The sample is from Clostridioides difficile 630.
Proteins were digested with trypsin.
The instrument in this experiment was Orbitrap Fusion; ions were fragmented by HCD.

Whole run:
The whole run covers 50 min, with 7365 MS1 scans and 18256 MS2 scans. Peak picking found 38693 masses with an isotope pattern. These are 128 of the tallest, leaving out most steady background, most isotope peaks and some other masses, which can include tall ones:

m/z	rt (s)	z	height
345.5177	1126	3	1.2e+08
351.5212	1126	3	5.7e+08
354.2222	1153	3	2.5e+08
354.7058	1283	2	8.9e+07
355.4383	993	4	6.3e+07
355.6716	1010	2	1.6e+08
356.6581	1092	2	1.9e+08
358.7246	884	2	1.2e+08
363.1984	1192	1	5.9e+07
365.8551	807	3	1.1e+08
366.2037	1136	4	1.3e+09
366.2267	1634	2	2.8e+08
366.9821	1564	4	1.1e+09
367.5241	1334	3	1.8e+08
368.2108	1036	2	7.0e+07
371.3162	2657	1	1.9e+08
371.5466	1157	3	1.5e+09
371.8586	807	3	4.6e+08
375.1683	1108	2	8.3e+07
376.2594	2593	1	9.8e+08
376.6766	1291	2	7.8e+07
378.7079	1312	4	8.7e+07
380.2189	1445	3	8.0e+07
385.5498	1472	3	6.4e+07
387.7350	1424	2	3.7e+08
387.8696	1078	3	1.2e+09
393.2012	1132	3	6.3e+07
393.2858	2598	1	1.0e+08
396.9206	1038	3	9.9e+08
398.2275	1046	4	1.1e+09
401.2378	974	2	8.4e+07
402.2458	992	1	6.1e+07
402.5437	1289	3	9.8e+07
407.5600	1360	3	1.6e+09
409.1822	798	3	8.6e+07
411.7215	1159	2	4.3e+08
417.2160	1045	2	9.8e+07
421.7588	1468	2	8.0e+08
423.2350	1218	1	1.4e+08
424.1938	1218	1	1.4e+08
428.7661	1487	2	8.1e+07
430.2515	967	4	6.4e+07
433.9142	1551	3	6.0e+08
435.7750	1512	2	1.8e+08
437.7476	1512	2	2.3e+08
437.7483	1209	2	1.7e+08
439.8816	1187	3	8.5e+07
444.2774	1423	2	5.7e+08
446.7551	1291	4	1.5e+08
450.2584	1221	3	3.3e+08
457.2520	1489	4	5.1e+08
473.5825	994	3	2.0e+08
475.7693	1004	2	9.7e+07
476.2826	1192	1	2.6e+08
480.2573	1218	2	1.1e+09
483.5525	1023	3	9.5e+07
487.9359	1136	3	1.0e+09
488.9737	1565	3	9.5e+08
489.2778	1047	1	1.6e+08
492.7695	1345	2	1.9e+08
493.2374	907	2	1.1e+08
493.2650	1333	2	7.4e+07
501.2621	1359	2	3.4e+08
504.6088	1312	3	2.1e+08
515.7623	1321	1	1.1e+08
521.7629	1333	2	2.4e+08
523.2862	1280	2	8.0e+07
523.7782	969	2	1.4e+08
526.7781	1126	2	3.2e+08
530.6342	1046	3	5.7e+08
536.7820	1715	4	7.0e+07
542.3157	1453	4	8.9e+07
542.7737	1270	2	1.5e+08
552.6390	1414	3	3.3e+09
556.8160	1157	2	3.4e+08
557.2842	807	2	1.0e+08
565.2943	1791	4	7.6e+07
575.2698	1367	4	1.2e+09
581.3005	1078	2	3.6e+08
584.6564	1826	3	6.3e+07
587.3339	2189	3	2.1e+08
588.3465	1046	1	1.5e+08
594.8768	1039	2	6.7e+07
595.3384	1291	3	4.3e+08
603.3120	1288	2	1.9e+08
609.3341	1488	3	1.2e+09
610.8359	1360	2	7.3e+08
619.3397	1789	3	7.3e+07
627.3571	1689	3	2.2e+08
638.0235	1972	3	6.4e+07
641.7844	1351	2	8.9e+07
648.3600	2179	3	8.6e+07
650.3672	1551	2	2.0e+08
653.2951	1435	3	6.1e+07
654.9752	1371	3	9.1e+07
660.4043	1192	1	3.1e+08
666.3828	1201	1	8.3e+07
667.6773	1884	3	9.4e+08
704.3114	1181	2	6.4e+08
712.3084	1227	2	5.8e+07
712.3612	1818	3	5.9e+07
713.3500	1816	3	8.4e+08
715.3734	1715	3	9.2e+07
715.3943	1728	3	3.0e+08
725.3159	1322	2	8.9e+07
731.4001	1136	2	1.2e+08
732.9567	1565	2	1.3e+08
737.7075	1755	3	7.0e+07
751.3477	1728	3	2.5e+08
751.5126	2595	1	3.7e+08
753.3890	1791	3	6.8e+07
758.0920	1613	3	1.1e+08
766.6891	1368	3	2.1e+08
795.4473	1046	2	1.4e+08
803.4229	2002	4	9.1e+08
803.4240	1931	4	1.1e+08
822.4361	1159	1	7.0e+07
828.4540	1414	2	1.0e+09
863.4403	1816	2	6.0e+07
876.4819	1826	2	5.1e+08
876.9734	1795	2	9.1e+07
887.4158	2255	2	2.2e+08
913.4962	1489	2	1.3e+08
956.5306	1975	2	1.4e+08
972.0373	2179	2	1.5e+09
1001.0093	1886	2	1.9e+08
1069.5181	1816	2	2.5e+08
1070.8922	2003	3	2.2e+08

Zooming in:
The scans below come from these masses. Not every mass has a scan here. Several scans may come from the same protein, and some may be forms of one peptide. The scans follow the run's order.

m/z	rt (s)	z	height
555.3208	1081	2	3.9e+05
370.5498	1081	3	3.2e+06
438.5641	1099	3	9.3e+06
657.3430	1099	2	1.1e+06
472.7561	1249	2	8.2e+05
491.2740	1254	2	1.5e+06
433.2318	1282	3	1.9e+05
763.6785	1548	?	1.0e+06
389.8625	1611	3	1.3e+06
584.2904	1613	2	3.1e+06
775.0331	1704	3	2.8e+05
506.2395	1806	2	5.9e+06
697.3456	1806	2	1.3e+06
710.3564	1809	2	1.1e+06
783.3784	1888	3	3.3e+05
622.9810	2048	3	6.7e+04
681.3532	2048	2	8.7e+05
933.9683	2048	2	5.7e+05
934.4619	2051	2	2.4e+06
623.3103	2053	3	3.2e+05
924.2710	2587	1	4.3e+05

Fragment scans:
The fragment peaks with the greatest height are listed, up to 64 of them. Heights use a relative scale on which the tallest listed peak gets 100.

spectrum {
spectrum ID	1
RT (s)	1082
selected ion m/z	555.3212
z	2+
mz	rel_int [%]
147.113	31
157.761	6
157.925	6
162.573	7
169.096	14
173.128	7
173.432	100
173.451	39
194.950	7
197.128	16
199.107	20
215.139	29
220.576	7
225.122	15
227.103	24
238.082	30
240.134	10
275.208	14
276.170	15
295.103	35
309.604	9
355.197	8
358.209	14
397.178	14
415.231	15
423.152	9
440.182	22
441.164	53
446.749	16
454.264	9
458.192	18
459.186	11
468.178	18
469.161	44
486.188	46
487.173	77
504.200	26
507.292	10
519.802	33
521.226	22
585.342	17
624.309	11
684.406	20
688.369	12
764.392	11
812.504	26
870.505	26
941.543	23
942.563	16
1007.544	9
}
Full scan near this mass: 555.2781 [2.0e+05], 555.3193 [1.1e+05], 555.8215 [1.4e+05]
Suggested sequence: APEKVYFKK
Est. probability: 0.99
Peak identities: 147.113 is y1, 275.208 is y2, 585.342 is y4, 684.406 is y5, 812.504 is y6, 941.543 is y7, 519.802 is y8(2+), 169.096 is b2, 688.369 is b6, 507.292 is b5-H2O

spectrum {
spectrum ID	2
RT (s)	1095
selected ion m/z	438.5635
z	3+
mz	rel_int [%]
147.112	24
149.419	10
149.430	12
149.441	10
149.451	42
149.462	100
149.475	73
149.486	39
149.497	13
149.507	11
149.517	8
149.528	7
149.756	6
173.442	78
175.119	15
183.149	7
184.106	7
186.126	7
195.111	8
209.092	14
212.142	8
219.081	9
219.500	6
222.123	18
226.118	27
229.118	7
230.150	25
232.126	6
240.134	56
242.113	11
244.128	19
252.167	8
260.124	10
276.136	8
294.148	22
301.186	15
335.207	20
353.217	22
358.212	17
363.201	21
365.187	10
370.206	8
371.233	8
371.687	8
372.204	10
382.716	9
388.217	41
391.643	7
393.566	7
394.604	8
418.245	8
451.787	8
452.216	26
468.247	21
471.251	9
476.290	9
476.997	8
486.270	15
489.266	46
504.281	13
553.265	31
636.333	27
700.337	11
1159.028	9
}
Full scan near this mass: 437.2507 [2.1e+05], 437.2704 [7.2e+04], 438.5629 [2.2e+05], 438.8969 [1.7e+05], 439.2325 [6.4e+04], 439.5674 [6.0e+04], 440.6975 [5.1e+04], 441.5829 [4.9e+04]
Suggested sequence: EKLDKFTSAM[Oxidation]K
Est. probability: 0.99
Peak identities: 147.112 is y1, 294.148 is y2, 365.187 is y3, 452.216 is y4, 553.265 is y5, 700.337 is y6, 371.233 is b3, 276.136 is y2-H2O, 301.186 is y3-CH4SO, 388.217 is y4-CH4SO, 489.266 is y5-CH4SO, 636.333 is y6-CH4SO, 240.134 is b2-H2O, 353.217 is b3-H2O, 468.247 is b4-H2O, 372.204 is b6-H2O(2+), 230.150 is a2, 242.113 is internal TSA-H2O, 260.124 is internal TSA, 504.281 is internal LDKF

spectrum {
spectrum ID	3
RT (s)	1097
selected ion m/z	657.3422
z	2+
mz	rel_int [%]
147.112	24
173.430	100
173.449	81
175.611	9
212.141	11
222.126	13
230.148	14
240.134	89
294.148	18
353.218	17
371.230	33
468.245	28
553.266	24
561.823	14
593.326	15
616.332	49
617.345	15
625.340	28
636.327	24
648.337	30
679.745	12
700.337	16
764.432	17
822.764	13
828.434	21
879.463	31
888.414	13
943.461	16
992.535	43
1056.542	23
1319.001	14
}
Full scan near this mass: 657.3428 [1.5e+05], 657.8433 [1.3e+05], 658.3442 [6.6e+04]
The same neutral mass as scan 2, at another charge and at about the same time. Shared peaks include that scan's b3, y1, y2, y5 and y6.
Suggested sequence: EKLDKFTSAM[Oxidation]K
Est. probability: 0.99
Peak identities: 147.112 is y1, 294.148 is y2, 553.266 is y5, 700.337 is y6, 828.434 is y7, 943.461 is y8, 1056.542 is y9, 371.230 is b3, 764.432 is y7-CH4SO, 879.463 is y8-CH4SO, 240.134 is b2-H2O, 353.218 is b3-H2O, 468.245 is b4-H2O, 230.148 is a2, 625.340 is precursor-CH4SO(2+), 648.337 is precursor-H2O(2+)

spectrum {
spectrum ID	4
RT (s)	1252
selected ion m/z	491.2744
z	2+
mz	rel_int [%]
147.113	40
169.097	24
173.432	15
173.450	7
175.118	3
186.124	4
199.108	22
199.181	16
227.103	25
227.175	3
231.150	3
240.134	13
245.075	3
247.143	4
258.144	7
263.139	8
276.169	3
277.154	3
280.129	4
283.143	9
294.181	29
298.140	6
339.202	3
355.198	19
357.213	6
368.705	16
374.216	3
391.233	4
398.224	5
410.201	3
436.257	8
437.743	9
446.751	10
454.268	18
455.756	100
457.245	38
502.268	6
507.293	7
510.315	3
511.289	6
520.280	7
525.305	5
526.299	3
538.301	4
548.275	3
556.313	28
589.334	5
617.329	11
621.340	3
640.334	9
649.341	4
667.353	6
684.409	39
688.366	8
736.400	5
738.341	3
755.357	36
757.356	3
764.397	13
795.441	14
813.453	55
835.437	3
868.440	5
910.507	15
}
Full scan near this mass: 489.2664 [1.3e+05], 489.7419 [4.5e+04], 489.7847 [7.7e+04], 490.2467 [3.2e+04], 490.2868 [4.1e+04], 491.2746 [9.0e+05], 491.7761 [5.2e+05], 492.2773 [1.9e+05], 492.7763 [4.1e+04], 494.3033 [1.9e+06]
Relative to scan 1, the neutral mass is about 128.09 Da lighter. The peaks in common include scan 1's b2, b6 and y1. Moved by the same mass, divided by the ion's charge: scan 1's y4 to 457.245 (y3 here), y5 to 556.313 (y4 here), y6 to 684.409 (y5 here), y7 to 813.453 (y6 here), y8(2+) to 455.756 (y7(2+) here).
Suggested sequence: APEKVYFK
Est. probability: 0.99
Peak identities: 147.113 is y1, 294.181 is y2, 457.245 is y3, 556.313 is y4, 684.409 is y5, 813.453 is y6, 910.507 is y7, 455.756 is y7(2+), 169.097 is b2, 298.140 is b3, 525.305 is b5, 688.366 is b6, 835.437 is b7, 276.169 is y2-H2O, 277.154 is y2-NH3, 538.301 is y4-H2O, 795.441 is y6-H2O, 398.224 is y6-H2O(2+), 446.751 is y7-H2O(2+), 280.129 is b3-H2O, 507.293 is b5-H2O, 199.108 is internal PE-CO, 227.103 is internal PE, 240.134 is internal EK-H2O, 258.144 is internal EK, 263.139 is internal VY, 339.202 is internal EKV-H2O, 355.198 is internal PEK, 357.213 is internal EKV, 391.233 is internal KVY, 454.268 is internal PEKV, 520.280 is internal EKVY, 617.329 is internal PEKVY, 764.397 is internal PEKVYF

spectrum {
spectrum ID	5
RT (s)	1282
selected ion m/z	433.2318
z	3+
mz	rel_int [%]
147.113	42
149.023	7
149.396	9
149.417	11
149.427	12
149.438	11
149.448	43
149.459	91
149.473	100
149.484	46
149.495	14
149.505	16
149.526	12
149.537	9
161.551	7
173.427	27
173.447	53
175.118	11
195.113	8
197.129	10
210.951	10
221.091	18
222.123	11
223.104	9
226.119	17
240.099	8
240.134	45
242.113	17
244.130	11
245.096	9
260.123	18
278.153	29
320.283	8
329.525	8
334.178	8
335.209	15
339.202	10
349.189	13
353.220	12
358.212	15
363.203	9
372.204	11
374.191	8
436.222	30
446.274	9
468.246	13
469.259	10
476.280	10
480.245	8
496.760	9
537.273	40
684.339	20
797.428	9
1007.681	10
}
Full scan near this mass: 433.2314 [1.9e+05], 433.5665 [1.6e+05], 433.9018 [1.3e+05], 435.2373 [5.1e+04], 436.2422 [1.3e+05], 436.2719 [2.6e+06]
Against scan 2, this peptide measures about 16.00 Da lighter. Shared peaks include scan 2's y1. Shifted by that mass: scan 2's y2 to 278.153, y3 to 349.189, y4 to 436.222, y5 to 537.273, y6 to 684.339.
Suggested sequence: EKLDKFTSAMK
Est. probability: 0.99
Peak identities: 147.113 is y1, 278.153 is y2, 349.189 is y3, 436.222 is y4, 537.273 is y5, 684.339 is y6, 240.134 is b2-H2O, 353.220 is b3-H2O, 468.246 is b4-H2O, 372.204 is b6-H2O(2+), 242.113 is internal TSA-H2O, 260.123 is internal TSA

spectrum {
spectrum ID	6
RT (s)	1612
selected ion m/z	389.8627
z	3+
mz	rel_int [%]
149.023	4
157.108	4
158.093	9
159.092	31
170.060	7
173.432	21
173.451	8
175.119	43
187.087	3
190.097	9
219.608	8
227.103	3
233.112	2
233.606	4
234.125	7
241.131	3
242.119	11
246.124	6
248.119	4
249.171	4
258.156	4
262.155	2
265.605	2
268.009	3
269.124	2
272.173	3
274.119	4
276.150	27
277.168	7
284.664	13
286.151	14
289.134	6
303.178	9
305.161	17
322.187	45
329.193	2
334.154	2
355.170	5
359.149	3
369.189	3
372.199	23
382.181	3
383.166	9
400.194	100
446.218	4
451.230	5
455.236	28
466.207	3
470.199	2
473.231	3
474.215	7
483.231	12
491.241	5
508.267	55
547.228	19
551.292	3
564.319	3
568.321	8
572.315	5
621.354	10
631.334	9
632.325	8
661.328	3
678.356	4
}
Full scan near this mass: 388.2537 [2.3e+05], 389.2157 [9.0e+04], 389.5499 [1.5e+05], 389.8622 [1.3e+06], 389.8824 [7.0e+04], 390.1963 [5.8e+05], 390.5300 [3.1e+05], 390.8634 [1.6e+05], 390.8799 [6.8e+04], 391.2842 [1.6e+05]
Suggested sequence: RENM[Oxidation]LWFR
Est. probability: 0.99
Peak identities: 175.119 is y1, 322.187 is y2, 508.267 is y3, 621.354 is y4, 286.151 is b2, 400.194 is b3, 547.228 is b4, 274.119 is b4(2+), 157.108 is y1-H2O, 158.093 is y1-NH3, 305.161 is y2-NH3, 491.241 is y3-NH3, 246.124 is y3-NH3(2+), 269.124 is b2-NH3, 382.181 is b3-H2O, 383.166 is b3-NH3, 483.231 is b4-CH4SO, 265.605 is b4-NH3(2+), 258.156 is a2, 372.199 is a3, 334.154 is internal WF, 159.092 is immonium W

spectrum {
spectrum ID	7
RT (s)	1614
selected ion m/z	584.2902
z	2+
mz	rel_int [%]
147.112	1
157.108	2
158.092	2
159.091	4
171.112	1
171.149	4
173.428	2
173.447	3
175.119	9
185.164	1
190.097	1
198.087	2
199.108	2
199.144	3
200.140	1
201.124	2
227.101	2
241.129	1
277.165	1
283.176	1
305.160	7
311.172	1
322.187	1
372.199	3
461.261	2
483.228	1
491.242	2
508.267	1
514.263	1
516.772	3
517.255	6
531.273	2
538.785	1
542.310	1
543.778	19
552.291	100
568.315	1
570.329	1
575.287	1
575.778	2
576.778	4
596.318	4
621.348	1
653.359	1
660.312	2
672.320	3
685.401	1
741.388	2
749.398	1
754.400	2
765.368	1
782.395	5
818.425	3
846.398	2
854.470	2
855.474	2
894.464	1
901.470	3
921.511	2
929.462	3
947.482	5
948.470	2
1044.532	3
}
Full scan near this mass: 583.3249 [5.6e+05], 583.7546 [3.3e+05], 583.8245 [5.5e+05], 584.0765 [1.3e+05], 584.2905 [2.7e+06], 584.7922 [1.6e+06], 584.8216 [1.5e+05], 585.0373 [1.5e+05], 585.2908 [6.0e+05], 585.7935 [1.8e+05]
The same neutral mass as scan 6, at another charge and at about the same time. The peaks in common include that scan's y1, y2, y3 and y4.
Suggested sequence: RENM[Oxidation]LWFR
Est. probability: 0.90
Peak identities: 175.119 is y1, 322.187 is y2, 508.267 is y3, 621.348 is y4, 660.312 is b5, 846.398 is b6, 157.108 is y1-H2O, 158.092 is y1-NH3, 305.160 is y2-NH3, 491.242 is y3-NH3, 818.425 is y6-CH4SO, 483.228 is b4-CH4SO, 596.318 is b5-CH4SO, 782.395 is b6-CH4SO, 929.462 is b7-CH4SO, 372.199 is a3, 552.291 is precursor-CH4SO(2+), 575.287 is precursor-H2O(2+), 575.778 is precursor-NH3(2+), 159.091 is immonium W

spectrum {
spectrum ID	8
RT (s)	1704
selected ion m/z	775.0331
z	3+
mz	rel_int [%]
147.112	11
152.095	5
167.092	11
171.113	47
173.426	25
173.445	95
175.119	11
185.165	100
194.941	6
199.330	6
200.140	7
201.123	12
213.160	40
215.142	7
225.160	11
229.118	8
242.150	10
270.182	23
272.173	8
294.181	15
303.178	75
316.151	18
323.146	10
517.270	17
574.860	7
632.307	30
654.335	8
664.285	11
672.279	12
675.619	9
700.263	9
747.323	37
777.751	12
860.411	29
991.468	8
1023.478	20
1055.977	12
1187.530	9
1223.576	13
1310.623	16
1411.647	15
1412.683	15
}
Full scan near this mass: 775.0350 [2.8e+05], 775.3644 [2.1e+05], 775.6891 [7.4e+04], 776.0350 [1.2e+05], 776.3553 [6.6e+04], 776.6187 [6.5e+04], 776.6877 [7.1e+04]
Suggested sequence: LVEDGGFGHTSSLYIDDVN[Deamidated]QR
Est. probability: 0.98
Peak identities: 175.119 is y1, 303.178 is y2, 152.095 is y2(2+), 517.270 is y4, 632.307 is y5, 747.323 is y6, 860.411 is y7, 1023.478 is y8, 1223.576 is y10, 1310.623 is y11, 1411.647 is y12, 1055.977 is y19(2+), 213.160 is b2, 1187.530 is b12, 185.165 is a2, 201.123 is internal SL, 229.118 is internal VE

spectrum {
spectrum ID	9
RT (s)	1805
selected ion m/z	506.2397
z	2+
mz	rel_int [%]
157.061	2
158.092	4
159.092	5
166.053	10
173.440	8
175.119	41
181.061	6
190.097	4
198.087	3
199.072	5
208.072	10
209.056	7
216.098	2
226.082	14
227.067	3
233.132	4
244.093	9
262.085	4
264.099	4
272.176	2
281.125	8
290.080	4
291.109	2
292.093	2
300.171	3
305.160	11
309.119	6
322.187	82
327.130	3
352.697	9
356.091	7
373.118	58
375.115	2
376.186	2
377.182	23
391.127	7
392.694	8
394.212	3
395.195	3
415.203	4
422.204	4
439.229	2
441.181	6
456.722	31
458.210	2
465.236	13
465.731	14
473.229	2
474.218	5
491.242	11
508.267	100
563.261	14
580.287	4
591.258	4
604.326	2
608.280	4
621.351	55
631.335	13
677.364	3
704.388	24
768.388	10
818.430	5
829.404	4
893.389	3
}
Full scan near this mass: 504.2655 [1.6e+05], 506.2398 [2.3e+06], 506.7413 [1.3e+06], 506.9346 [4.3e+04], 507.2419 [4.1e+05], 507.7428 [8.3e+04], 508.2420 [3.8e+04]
Against scan 7, the neutral mass is about 156.10 Da lighter. The peaks in common include scan 7's y1, y2, y3 and y4.
Suggested sequence: ENM[Oxidation]LWFR
Est. probability: 0.99
Peak identities: 175.119 is y1, 322.187 is y2, 508.267 is y3, 621.351 is y4, 768.388 is y5, 244.093 is b2, 391.127 is b3, 158.092 is y1-NH3, 305.160 is y2-NH3, 491.242 is y3-NH3, 604.326 is y4-NH3, 704.388 is y5-CH4SO, 376.186 is y5-NH3(2+), 818.430 is y6-CH4SO, 226.082 is b2-H2O, 227.067 is b2-NH3, 327.130 is b3-CH4SO, 373.118 is b3-H2O, 216.098 is a2, 262.085 is internal NM[Oxidation], 272.176 is internal LW-CO, 300.171 is internal LW, 159.092 is immonium W

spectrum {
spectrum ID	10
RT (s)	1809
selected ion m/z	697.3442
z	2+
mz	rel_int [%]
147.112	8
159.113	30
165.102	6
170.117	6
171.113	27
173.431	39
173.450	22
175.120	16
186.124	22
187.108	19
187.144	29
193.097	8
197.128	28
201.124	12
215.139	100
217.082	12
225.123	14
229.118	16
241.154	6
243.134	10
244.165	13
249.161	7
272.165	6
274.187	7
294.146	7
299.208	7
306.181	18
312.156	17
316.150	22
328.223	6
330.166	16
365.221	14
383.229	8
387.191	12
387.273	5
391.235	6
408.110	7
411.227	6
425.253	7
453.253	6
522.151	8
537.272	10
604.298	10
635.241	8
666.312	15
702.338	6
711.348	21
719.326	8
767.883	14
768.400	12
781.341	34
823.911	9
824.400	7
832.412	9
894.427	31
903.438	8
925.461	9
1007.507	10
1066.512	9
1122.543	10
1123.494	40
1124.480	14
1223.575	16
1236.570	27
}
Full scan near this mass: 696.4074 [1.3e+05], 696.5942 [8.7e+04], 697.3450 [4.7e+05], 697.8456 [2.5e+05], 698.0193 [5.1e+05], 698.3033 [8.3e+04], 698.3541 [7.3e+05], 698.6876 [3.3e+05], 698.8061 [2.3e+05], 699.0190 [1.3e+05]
Suggested sequence: AVTDLLDEM[Dioxidation]NIK
Est. probability: 0.85
Peak identities: 147.112 is y1, 537.272 is y4, 666.312 is y5, 781.341 is y6, 894.427 is y7, 1007.507 is y8, 1122.543 is y9, 1223.575 is y10, 171.113 is b2, 272.165 is b3, 387.191 is b4, 244.165 is a3

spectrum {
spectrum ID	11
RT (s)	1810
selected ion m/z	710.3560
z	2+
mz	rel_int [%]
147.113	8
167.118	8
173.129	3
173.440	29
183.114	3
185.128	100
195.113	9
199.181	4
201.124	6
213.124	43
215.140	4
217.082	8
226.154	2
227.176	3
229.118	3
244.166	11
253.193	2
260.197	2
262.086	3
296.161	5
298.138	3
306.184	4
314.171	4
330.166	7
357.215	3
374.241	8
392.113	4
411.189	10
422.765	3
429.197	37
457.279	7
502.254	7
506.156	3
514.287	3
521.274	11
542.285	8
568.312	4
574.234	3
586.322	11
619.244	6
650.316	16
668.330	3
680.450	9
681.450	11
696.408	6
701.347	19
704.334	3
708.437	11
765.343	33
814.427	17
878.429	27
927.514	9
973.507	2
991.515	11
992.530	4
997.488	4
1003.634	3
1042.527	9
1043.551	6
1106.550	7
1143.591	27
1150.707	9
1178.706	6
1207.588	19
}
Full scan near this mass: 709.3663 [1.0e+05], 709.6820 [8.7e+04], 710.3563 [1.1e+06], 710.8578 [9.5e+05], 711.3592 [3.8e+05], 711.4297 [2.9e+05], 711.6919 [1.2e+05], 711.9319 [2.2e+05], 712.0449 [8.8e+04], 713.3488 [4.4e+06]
Suggested sequence: [Acetyl]-AVTDLLDEM[Oxidation]NIK
Est. probability: 0.85
Peak identities: 147.113 is y1, 260.197 is y2, 374.241 is y3, 521.274 is y4, 650.316 is y5, 765.343 is y6, 878.429 is y7, 991.515 is y8, 1106.550 is y9, 1207.588 is y10, 213.124 is b2, 314.171 is b3, 429.197 is b4, 542.285 is b5, 357.215 is y3-NH3, 457.279 is y4-CH4SO, 586.322 is y5-CH4SO, 814.427 is y7-CH4SO, 927.514 is y8-CH4SO, 973.507 is y8-H2O, 1143.591 is y10-CH4SO, 195.113 is b2-H2O, 296.161 is b3-H2O, 411.189 is b4-H2O, 185.128 is a2, 514.287 is a5, 701.347 is precursor-H2O(2+), 173.129 is internal VT-CO, 183.114 is internal VT-H2O, 199.181 is internal LL-CO, 201.124 is internal VT, 217.082 is internal TD, 227.176 is internal LL, 229.118 is internal DL, 262.086 is internal M[Oxidation]N, 330.166 is internal TDL, 392.113 is internal DEM[Oxidation], 506.156 is internal DEM[Oxidation]N

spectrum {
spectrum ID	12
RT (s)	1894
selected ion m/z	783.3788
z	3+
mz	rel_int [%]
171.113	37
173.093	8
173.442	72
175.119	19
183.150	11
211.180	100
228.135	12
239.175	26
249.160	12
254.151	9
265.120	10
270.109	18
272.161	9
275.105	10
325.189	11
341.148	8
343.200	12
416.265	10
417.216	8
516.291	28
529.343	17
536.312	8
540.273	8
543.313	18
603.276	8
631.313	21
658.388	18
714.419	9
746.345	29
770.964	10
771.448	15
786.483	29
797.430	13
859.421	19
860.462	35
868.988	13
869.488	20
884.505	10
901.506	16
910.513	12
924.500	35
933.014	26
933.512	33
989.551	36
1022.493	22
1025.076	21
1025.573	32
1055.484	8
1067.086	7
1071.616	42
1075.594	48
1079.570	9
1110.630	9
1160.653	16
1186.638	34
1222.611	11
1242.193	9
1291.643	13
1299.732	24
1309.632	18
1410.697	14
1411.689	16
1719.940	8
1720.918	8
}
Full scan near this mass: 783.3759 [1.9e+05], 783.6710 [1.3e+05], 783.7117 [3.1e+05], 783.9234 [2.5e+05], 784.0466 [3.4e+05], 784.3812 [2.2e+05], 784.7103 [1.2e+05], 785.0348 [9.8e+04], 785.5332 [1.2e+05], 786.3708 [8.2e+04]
Suggested sequence: [Delta:H(2)C(2)]-LVEDGGFGHTSSLYIDDVNQR
Est. probability: 0.90
Peak identities: 175.119 is y1, 417.216 is y3, 516.291 is y4, 631.313 is y5, 746.345 is y6, 859.421 is y7, 1022.493 is y8, 1222.611 is y10, 1309.632 is y11, 1410.697 is y12, 1055.484 is y19(2+), 239.175 is b2, 540.273 is b5, 1291.643 is y11-H2O, 211.180 is a2, 1411.689 is y12 M+1

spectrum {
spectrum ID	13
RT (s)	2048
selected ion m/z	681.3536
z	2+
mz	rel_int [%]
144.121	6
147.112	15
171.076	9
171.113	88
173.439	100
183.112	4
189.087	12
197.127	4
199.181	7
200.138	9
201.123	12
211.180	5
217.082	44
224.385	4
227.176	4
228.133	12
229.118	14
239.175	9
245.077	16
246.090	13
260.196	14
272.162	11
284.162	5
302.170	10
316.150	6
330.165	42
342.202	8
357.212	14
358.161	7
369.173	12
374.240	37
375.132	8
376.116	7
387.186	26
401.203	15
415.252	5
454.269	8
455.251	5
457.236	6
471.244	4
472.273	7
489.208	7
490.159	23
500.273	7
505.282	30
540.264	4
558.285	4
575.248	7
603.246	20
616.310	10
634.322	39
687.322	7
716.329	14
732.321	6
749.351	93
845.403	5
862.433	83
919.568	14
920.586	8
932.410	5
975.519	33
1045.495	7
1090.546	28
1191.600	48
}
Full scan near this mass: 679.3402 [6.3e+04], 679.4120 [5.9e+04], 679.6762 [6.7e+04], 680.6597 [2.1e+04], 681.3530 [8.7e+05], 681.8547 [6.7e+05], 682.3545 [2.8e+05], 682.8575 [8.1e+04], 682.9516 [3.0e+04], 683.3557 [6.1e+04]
Against scan 10, this peptide measures about 31.98 Da lighter. The peaks in common include that scan's b2, b3, b4 and y1. Shifted by that mass: scan 10's y4 to 505.282, y5 to 634.322, y6 to 749.351, y7 to 862.433, y8 to 975.519.
Suggested sequence: AVTDLLDEMNIK
Est. probability: 0.99
Peak identities: 147.112 is y1, 260.196 is y2, 374.240 is y3, 505.282 is y4, 634.322 is y5, 749.351 is y6, 862.433 is y7, 975.519 is y8, 1090.546 is y9, 1191.600 is y10, 171.113 is b2, 272.162 is b3, 387.186 is b4, 500.273 is b5, 357.212 is y3-NH3, 616.310 is y5-H2O, 732.321 is y6-NH3, 845.403 is y7-NH3, 369.173 is b4-H2O, 183.112 is internal VT-H2O, 189.087 is internal TD-CO, 199.181 is internal LL-CO, 200.138 is internal NI-CO, 201.123 is internal VT, 217.082 is internal TD, 227.176 is internal LL, 228.133 is internal NI, 229.118 is internal DL, 245.077 is internal DE, 246.090 is internal MN, 316.150 is internal VTD, 330.165 is internal TDL, 342.202 is internal DLL, 358.161 is internal LDE, 375.132 is internal EMN, 376.116 is internal DEM, 471.244 is internal LLDE, 490.159 is internal DEMN

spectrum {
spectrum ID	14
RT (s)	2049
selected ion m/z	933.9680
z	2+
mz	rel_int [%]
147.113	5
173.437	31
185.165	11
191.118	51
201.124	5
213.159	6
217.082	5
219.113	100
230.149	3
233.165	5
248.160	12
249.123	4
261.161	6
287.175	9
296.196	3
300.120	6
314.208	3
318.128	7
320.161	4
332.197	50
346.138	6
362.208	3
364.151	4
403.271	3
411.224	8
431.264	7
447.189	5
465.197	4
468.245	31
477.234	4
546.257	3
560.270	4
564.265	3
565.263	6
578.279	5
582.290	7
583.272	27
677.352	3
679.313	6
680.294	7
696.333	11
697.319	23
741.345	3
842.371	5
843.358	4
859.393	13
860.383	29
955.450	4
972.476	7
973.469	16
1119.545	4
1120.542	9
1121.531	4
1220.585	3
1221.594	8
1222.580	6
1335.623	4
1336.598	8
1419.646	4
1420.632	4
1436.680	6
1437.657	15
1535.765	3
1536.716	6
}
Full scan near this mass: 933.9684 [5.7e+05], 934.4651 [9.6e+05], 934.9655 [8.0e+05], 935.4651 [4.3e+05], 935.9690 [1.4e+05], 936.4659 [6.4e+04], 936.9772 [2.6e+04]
Suggested sequence: AFIVTDTFLYNNGYTK
Est. probability: 0.99
Peak identities: 147.113 is y1, 248.160 is y2, 411.224 is y3, 468.245 is y4, 582.290 is y5, 696.333 is y6, 859.393 is y7, 972.476 is y8, 1119.545 is y9, 560.270 is y9(2+), 1220.585 is y10, 1335.623 is y11, 1436.680 is y12, 219.113 is b2, 332.197 is b3, 431.264 is b4, 230.149 is y2-H2O, 565.263 is y5-NH3, 679.313 is y6-NH3, 842.371 is y7-NH3, 955.450 is y8-NH3, 1419.646 is y12-NH3, 191.118 is a2, 403.271 is a4, 185.165 is internal IV-CO, 201.124 is internal VT, 213.159 is internal IV, 217.082 is internal TD, 233.165 is internal FI-CO, 249.123 is internal TF, 261.161 is internal FI, 296.196 is internal IVT-H2O, 300.120 is internal TDT-H2O, 314.208 is internal IVT, 318.128 is internal TDT, 346.138 is internal DTF-H2O, 362.208 is internal TFL, 364.151 is internal DTF, 465.197 is internal TDTF, 477.234 is internal DTFL

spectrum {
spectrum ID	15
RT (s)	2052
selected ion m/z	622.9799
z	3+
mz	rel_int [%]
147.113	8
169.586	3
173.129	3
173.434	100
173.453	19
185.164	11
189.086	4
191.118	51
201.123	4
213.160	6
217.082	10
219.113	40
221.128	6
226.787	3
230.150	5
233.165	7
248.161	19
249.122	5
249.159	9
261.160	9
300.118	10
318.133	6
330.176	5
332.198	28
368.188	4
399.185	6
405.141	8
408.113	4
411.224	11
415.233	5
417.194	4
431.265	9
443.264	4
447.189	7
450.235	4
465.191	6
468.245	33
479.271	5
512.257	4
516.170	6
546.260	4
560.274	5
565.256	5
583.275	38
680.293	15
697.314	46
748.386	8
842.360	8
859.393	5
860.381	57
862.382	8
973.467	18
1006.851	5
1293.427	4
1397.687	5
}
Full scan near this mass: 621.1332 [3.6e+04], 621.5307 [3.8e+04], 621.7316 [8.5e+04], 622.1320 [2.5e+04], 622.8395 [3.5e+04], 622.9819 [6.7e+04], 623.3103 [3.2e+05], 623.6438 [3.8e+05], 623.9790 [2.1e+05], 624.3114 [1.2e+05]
The same neutral mass as scan 14, at another charge and at about the same time. Shared peaks include that scan's b3, b4, y1, y2, y3, y4, y7 and y9(2+).
Suggested sequence: AFIVTDTFLYNNGYTK
Est. probability: 0.99
Peak identities: 147.113 is y1, 248.161 is y2, 411.224 is y3, 468.245 is y4, 859.393 is y7, 560.274 is y9(2+), 219.113 is b2, 332.198 is b3, 431.265 is b4, 748.386 is b7, 230.150 is y2-H2O, 450.235 is y4-H2O, 565.256 is y5-NH3, 842.360 is y7-NH3, 191.118 is a2

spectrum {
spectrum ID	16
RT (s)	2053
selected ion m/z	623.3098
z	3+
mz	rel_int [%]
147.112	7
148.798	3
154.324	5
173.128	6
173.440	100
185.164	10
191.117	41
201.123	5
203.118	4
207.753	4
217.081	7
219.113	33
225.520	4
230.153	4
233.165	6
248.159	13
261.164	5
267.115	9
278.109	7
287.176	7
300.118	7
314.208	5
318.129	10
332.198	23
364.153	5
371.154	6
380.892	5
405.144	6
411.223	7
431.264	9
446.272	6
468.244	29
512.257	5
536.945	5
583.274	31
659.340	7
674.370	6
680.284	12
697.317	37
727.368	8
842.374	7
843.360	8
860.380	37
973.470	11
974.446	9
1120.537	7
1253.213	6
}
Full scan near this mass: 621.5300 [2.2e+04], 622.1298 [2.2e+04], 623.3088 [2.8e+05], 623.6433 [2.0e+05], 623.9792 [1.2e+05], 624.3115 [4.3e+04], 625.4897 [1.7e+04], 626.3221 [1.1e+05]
Compared with scan 14, this peptide measures about 0.99 Da heavier. Shared peaks include that scan's b2, b3, b4, y1, y2, y3 and y4. Moved by the same mass: scan 14's y5 to 583.274, y6 to 697.317, y7 to 860.380, y8 to 973.470, y9 to 1120.537.
Suggested sequence: AFIVTDTFLYNN[Deamidated]GYTK
Est. probability: 0.99
Peak identities: 147.112 is y1, 248.159 is y2, 411.223 is y3, 468.244 is y4, 583.274 is y5, 697.317 is y6, 860.380 is y7, 973.470 is y8, 1120.537 is y9, 219.113 is b2, 332.198 is b3, 431.264 is b4, 230.153 is y2-H2O, 680.284 is y6-NH3, 842.374 is y7-H2O, 843.360 is y7-NH3, 191.117 is a2, 173.128 is internal VT-CO, 201.123 is internal VT, 217.081 is internal TD, 300.118 is internal TDT-H2O, 314.208 is internal IVT, 318.129 is internal TDT, 364.153 is internal DTF

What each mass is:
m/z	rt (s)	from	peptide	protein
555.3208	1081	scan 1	APEKVYFKK	Aldehyde-alcohol dehydrogenase (A0AB74Q8D4)
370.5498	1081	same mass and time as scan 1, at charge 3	APEKVYFKK	Aldehyde-alcohol dehydrogenase (A0AB74Q8D4)
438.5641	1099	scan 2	EKLDKFTSAM[Oxidation]K	Aldehyde-alcohol dehydrogenase (A0AB74Q8D4)
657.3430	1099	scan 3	EKLDKFTSAM[Oxidation]K	Aldehyde-alcohol dehydrogenase (A0AB74Q8D4)
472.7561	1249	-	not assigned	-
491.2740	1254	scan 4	APEKVYFK	Aldehyde-alcohol dehydrogenase (A0AB74Q8D4)
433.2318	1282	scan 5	EKLDKFTSAMK	Aldehyde-alcohol dehydrogenase (A0AB74Q8D4)
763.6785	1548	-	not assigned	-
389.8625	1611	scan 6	RENM[Oxidation]LWFR	Aldehyde-alcohol dehydrogenase (A0AB74Q8D4)
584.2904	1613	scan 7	RENM[Oxidation]LWFR	Aldehyde-alcohol dehydrogenase (A0AB74Q8D4)
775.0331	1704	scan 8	LVEDGGFGHTSSLYIDDVN[Deamidated]QR	Aldehyde-alcohol dehydrogenase (A0AB74Q8D4)
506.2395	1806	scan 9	ENM[Oxidation]LWFR	Aldehyde-alcohol dehydrogenase (A0AB74Q8D4)
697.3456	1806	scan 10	AVTDLLDEM[Dioxidation]NIK	Aldehyde-alcohol dehydrogenase (A0AB74Q8D4)
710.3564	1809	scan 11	[Acetyl]-AVTDLLDEM[Oxidation]NIK	Aldehyde-alcohol dehydrogenase (A0AB74Q8D4)
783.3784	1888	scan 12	[Delta:H(2)C(2)]-LVEDGGFGHTSSLYIDDVNQR	Aldehyde-alcohol dehydrogenase (A0AB74Q8D4)
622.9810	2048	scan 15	AFIVTDTFLYNNGYTK	Aldehyde-alcohol dehydrogenase (A0AB74Q8D4)
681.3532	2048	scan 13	AVTDLLDEMNIK	Aldehyde-alcohol dehydrogenase (A0AB74Q8D4)
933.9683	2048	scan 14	AFIVTDTFLYNNGYTK	Aldehyde-alcohol dehydrogenase (A0AB74Q8D4)
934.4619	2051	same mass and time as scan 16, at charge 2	AFIVTDTFLYNN[Deamidated]GYTK	Aldehyde-alcohol dehydrogenase (A0AB74Q8D4)
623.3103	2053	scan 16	AFIVTDTFLYNN[Deamidated]GYTK	Aldehyde-alcohol dehydrogenase (A0AB74Q8D4)
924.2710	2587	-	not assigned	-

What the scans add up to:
- Scans 1, 2, 3, 4, 5, 6, 7, 8, 9, 10, 11, 12, 13, 14, 15 and 16: 8 peptides of Aldehyde-alcohol dehydrogenase (adhE_1, A0AB74Q8D4). These scans cover residues 379-410, 468-484 and 503-530 of its 884 residues.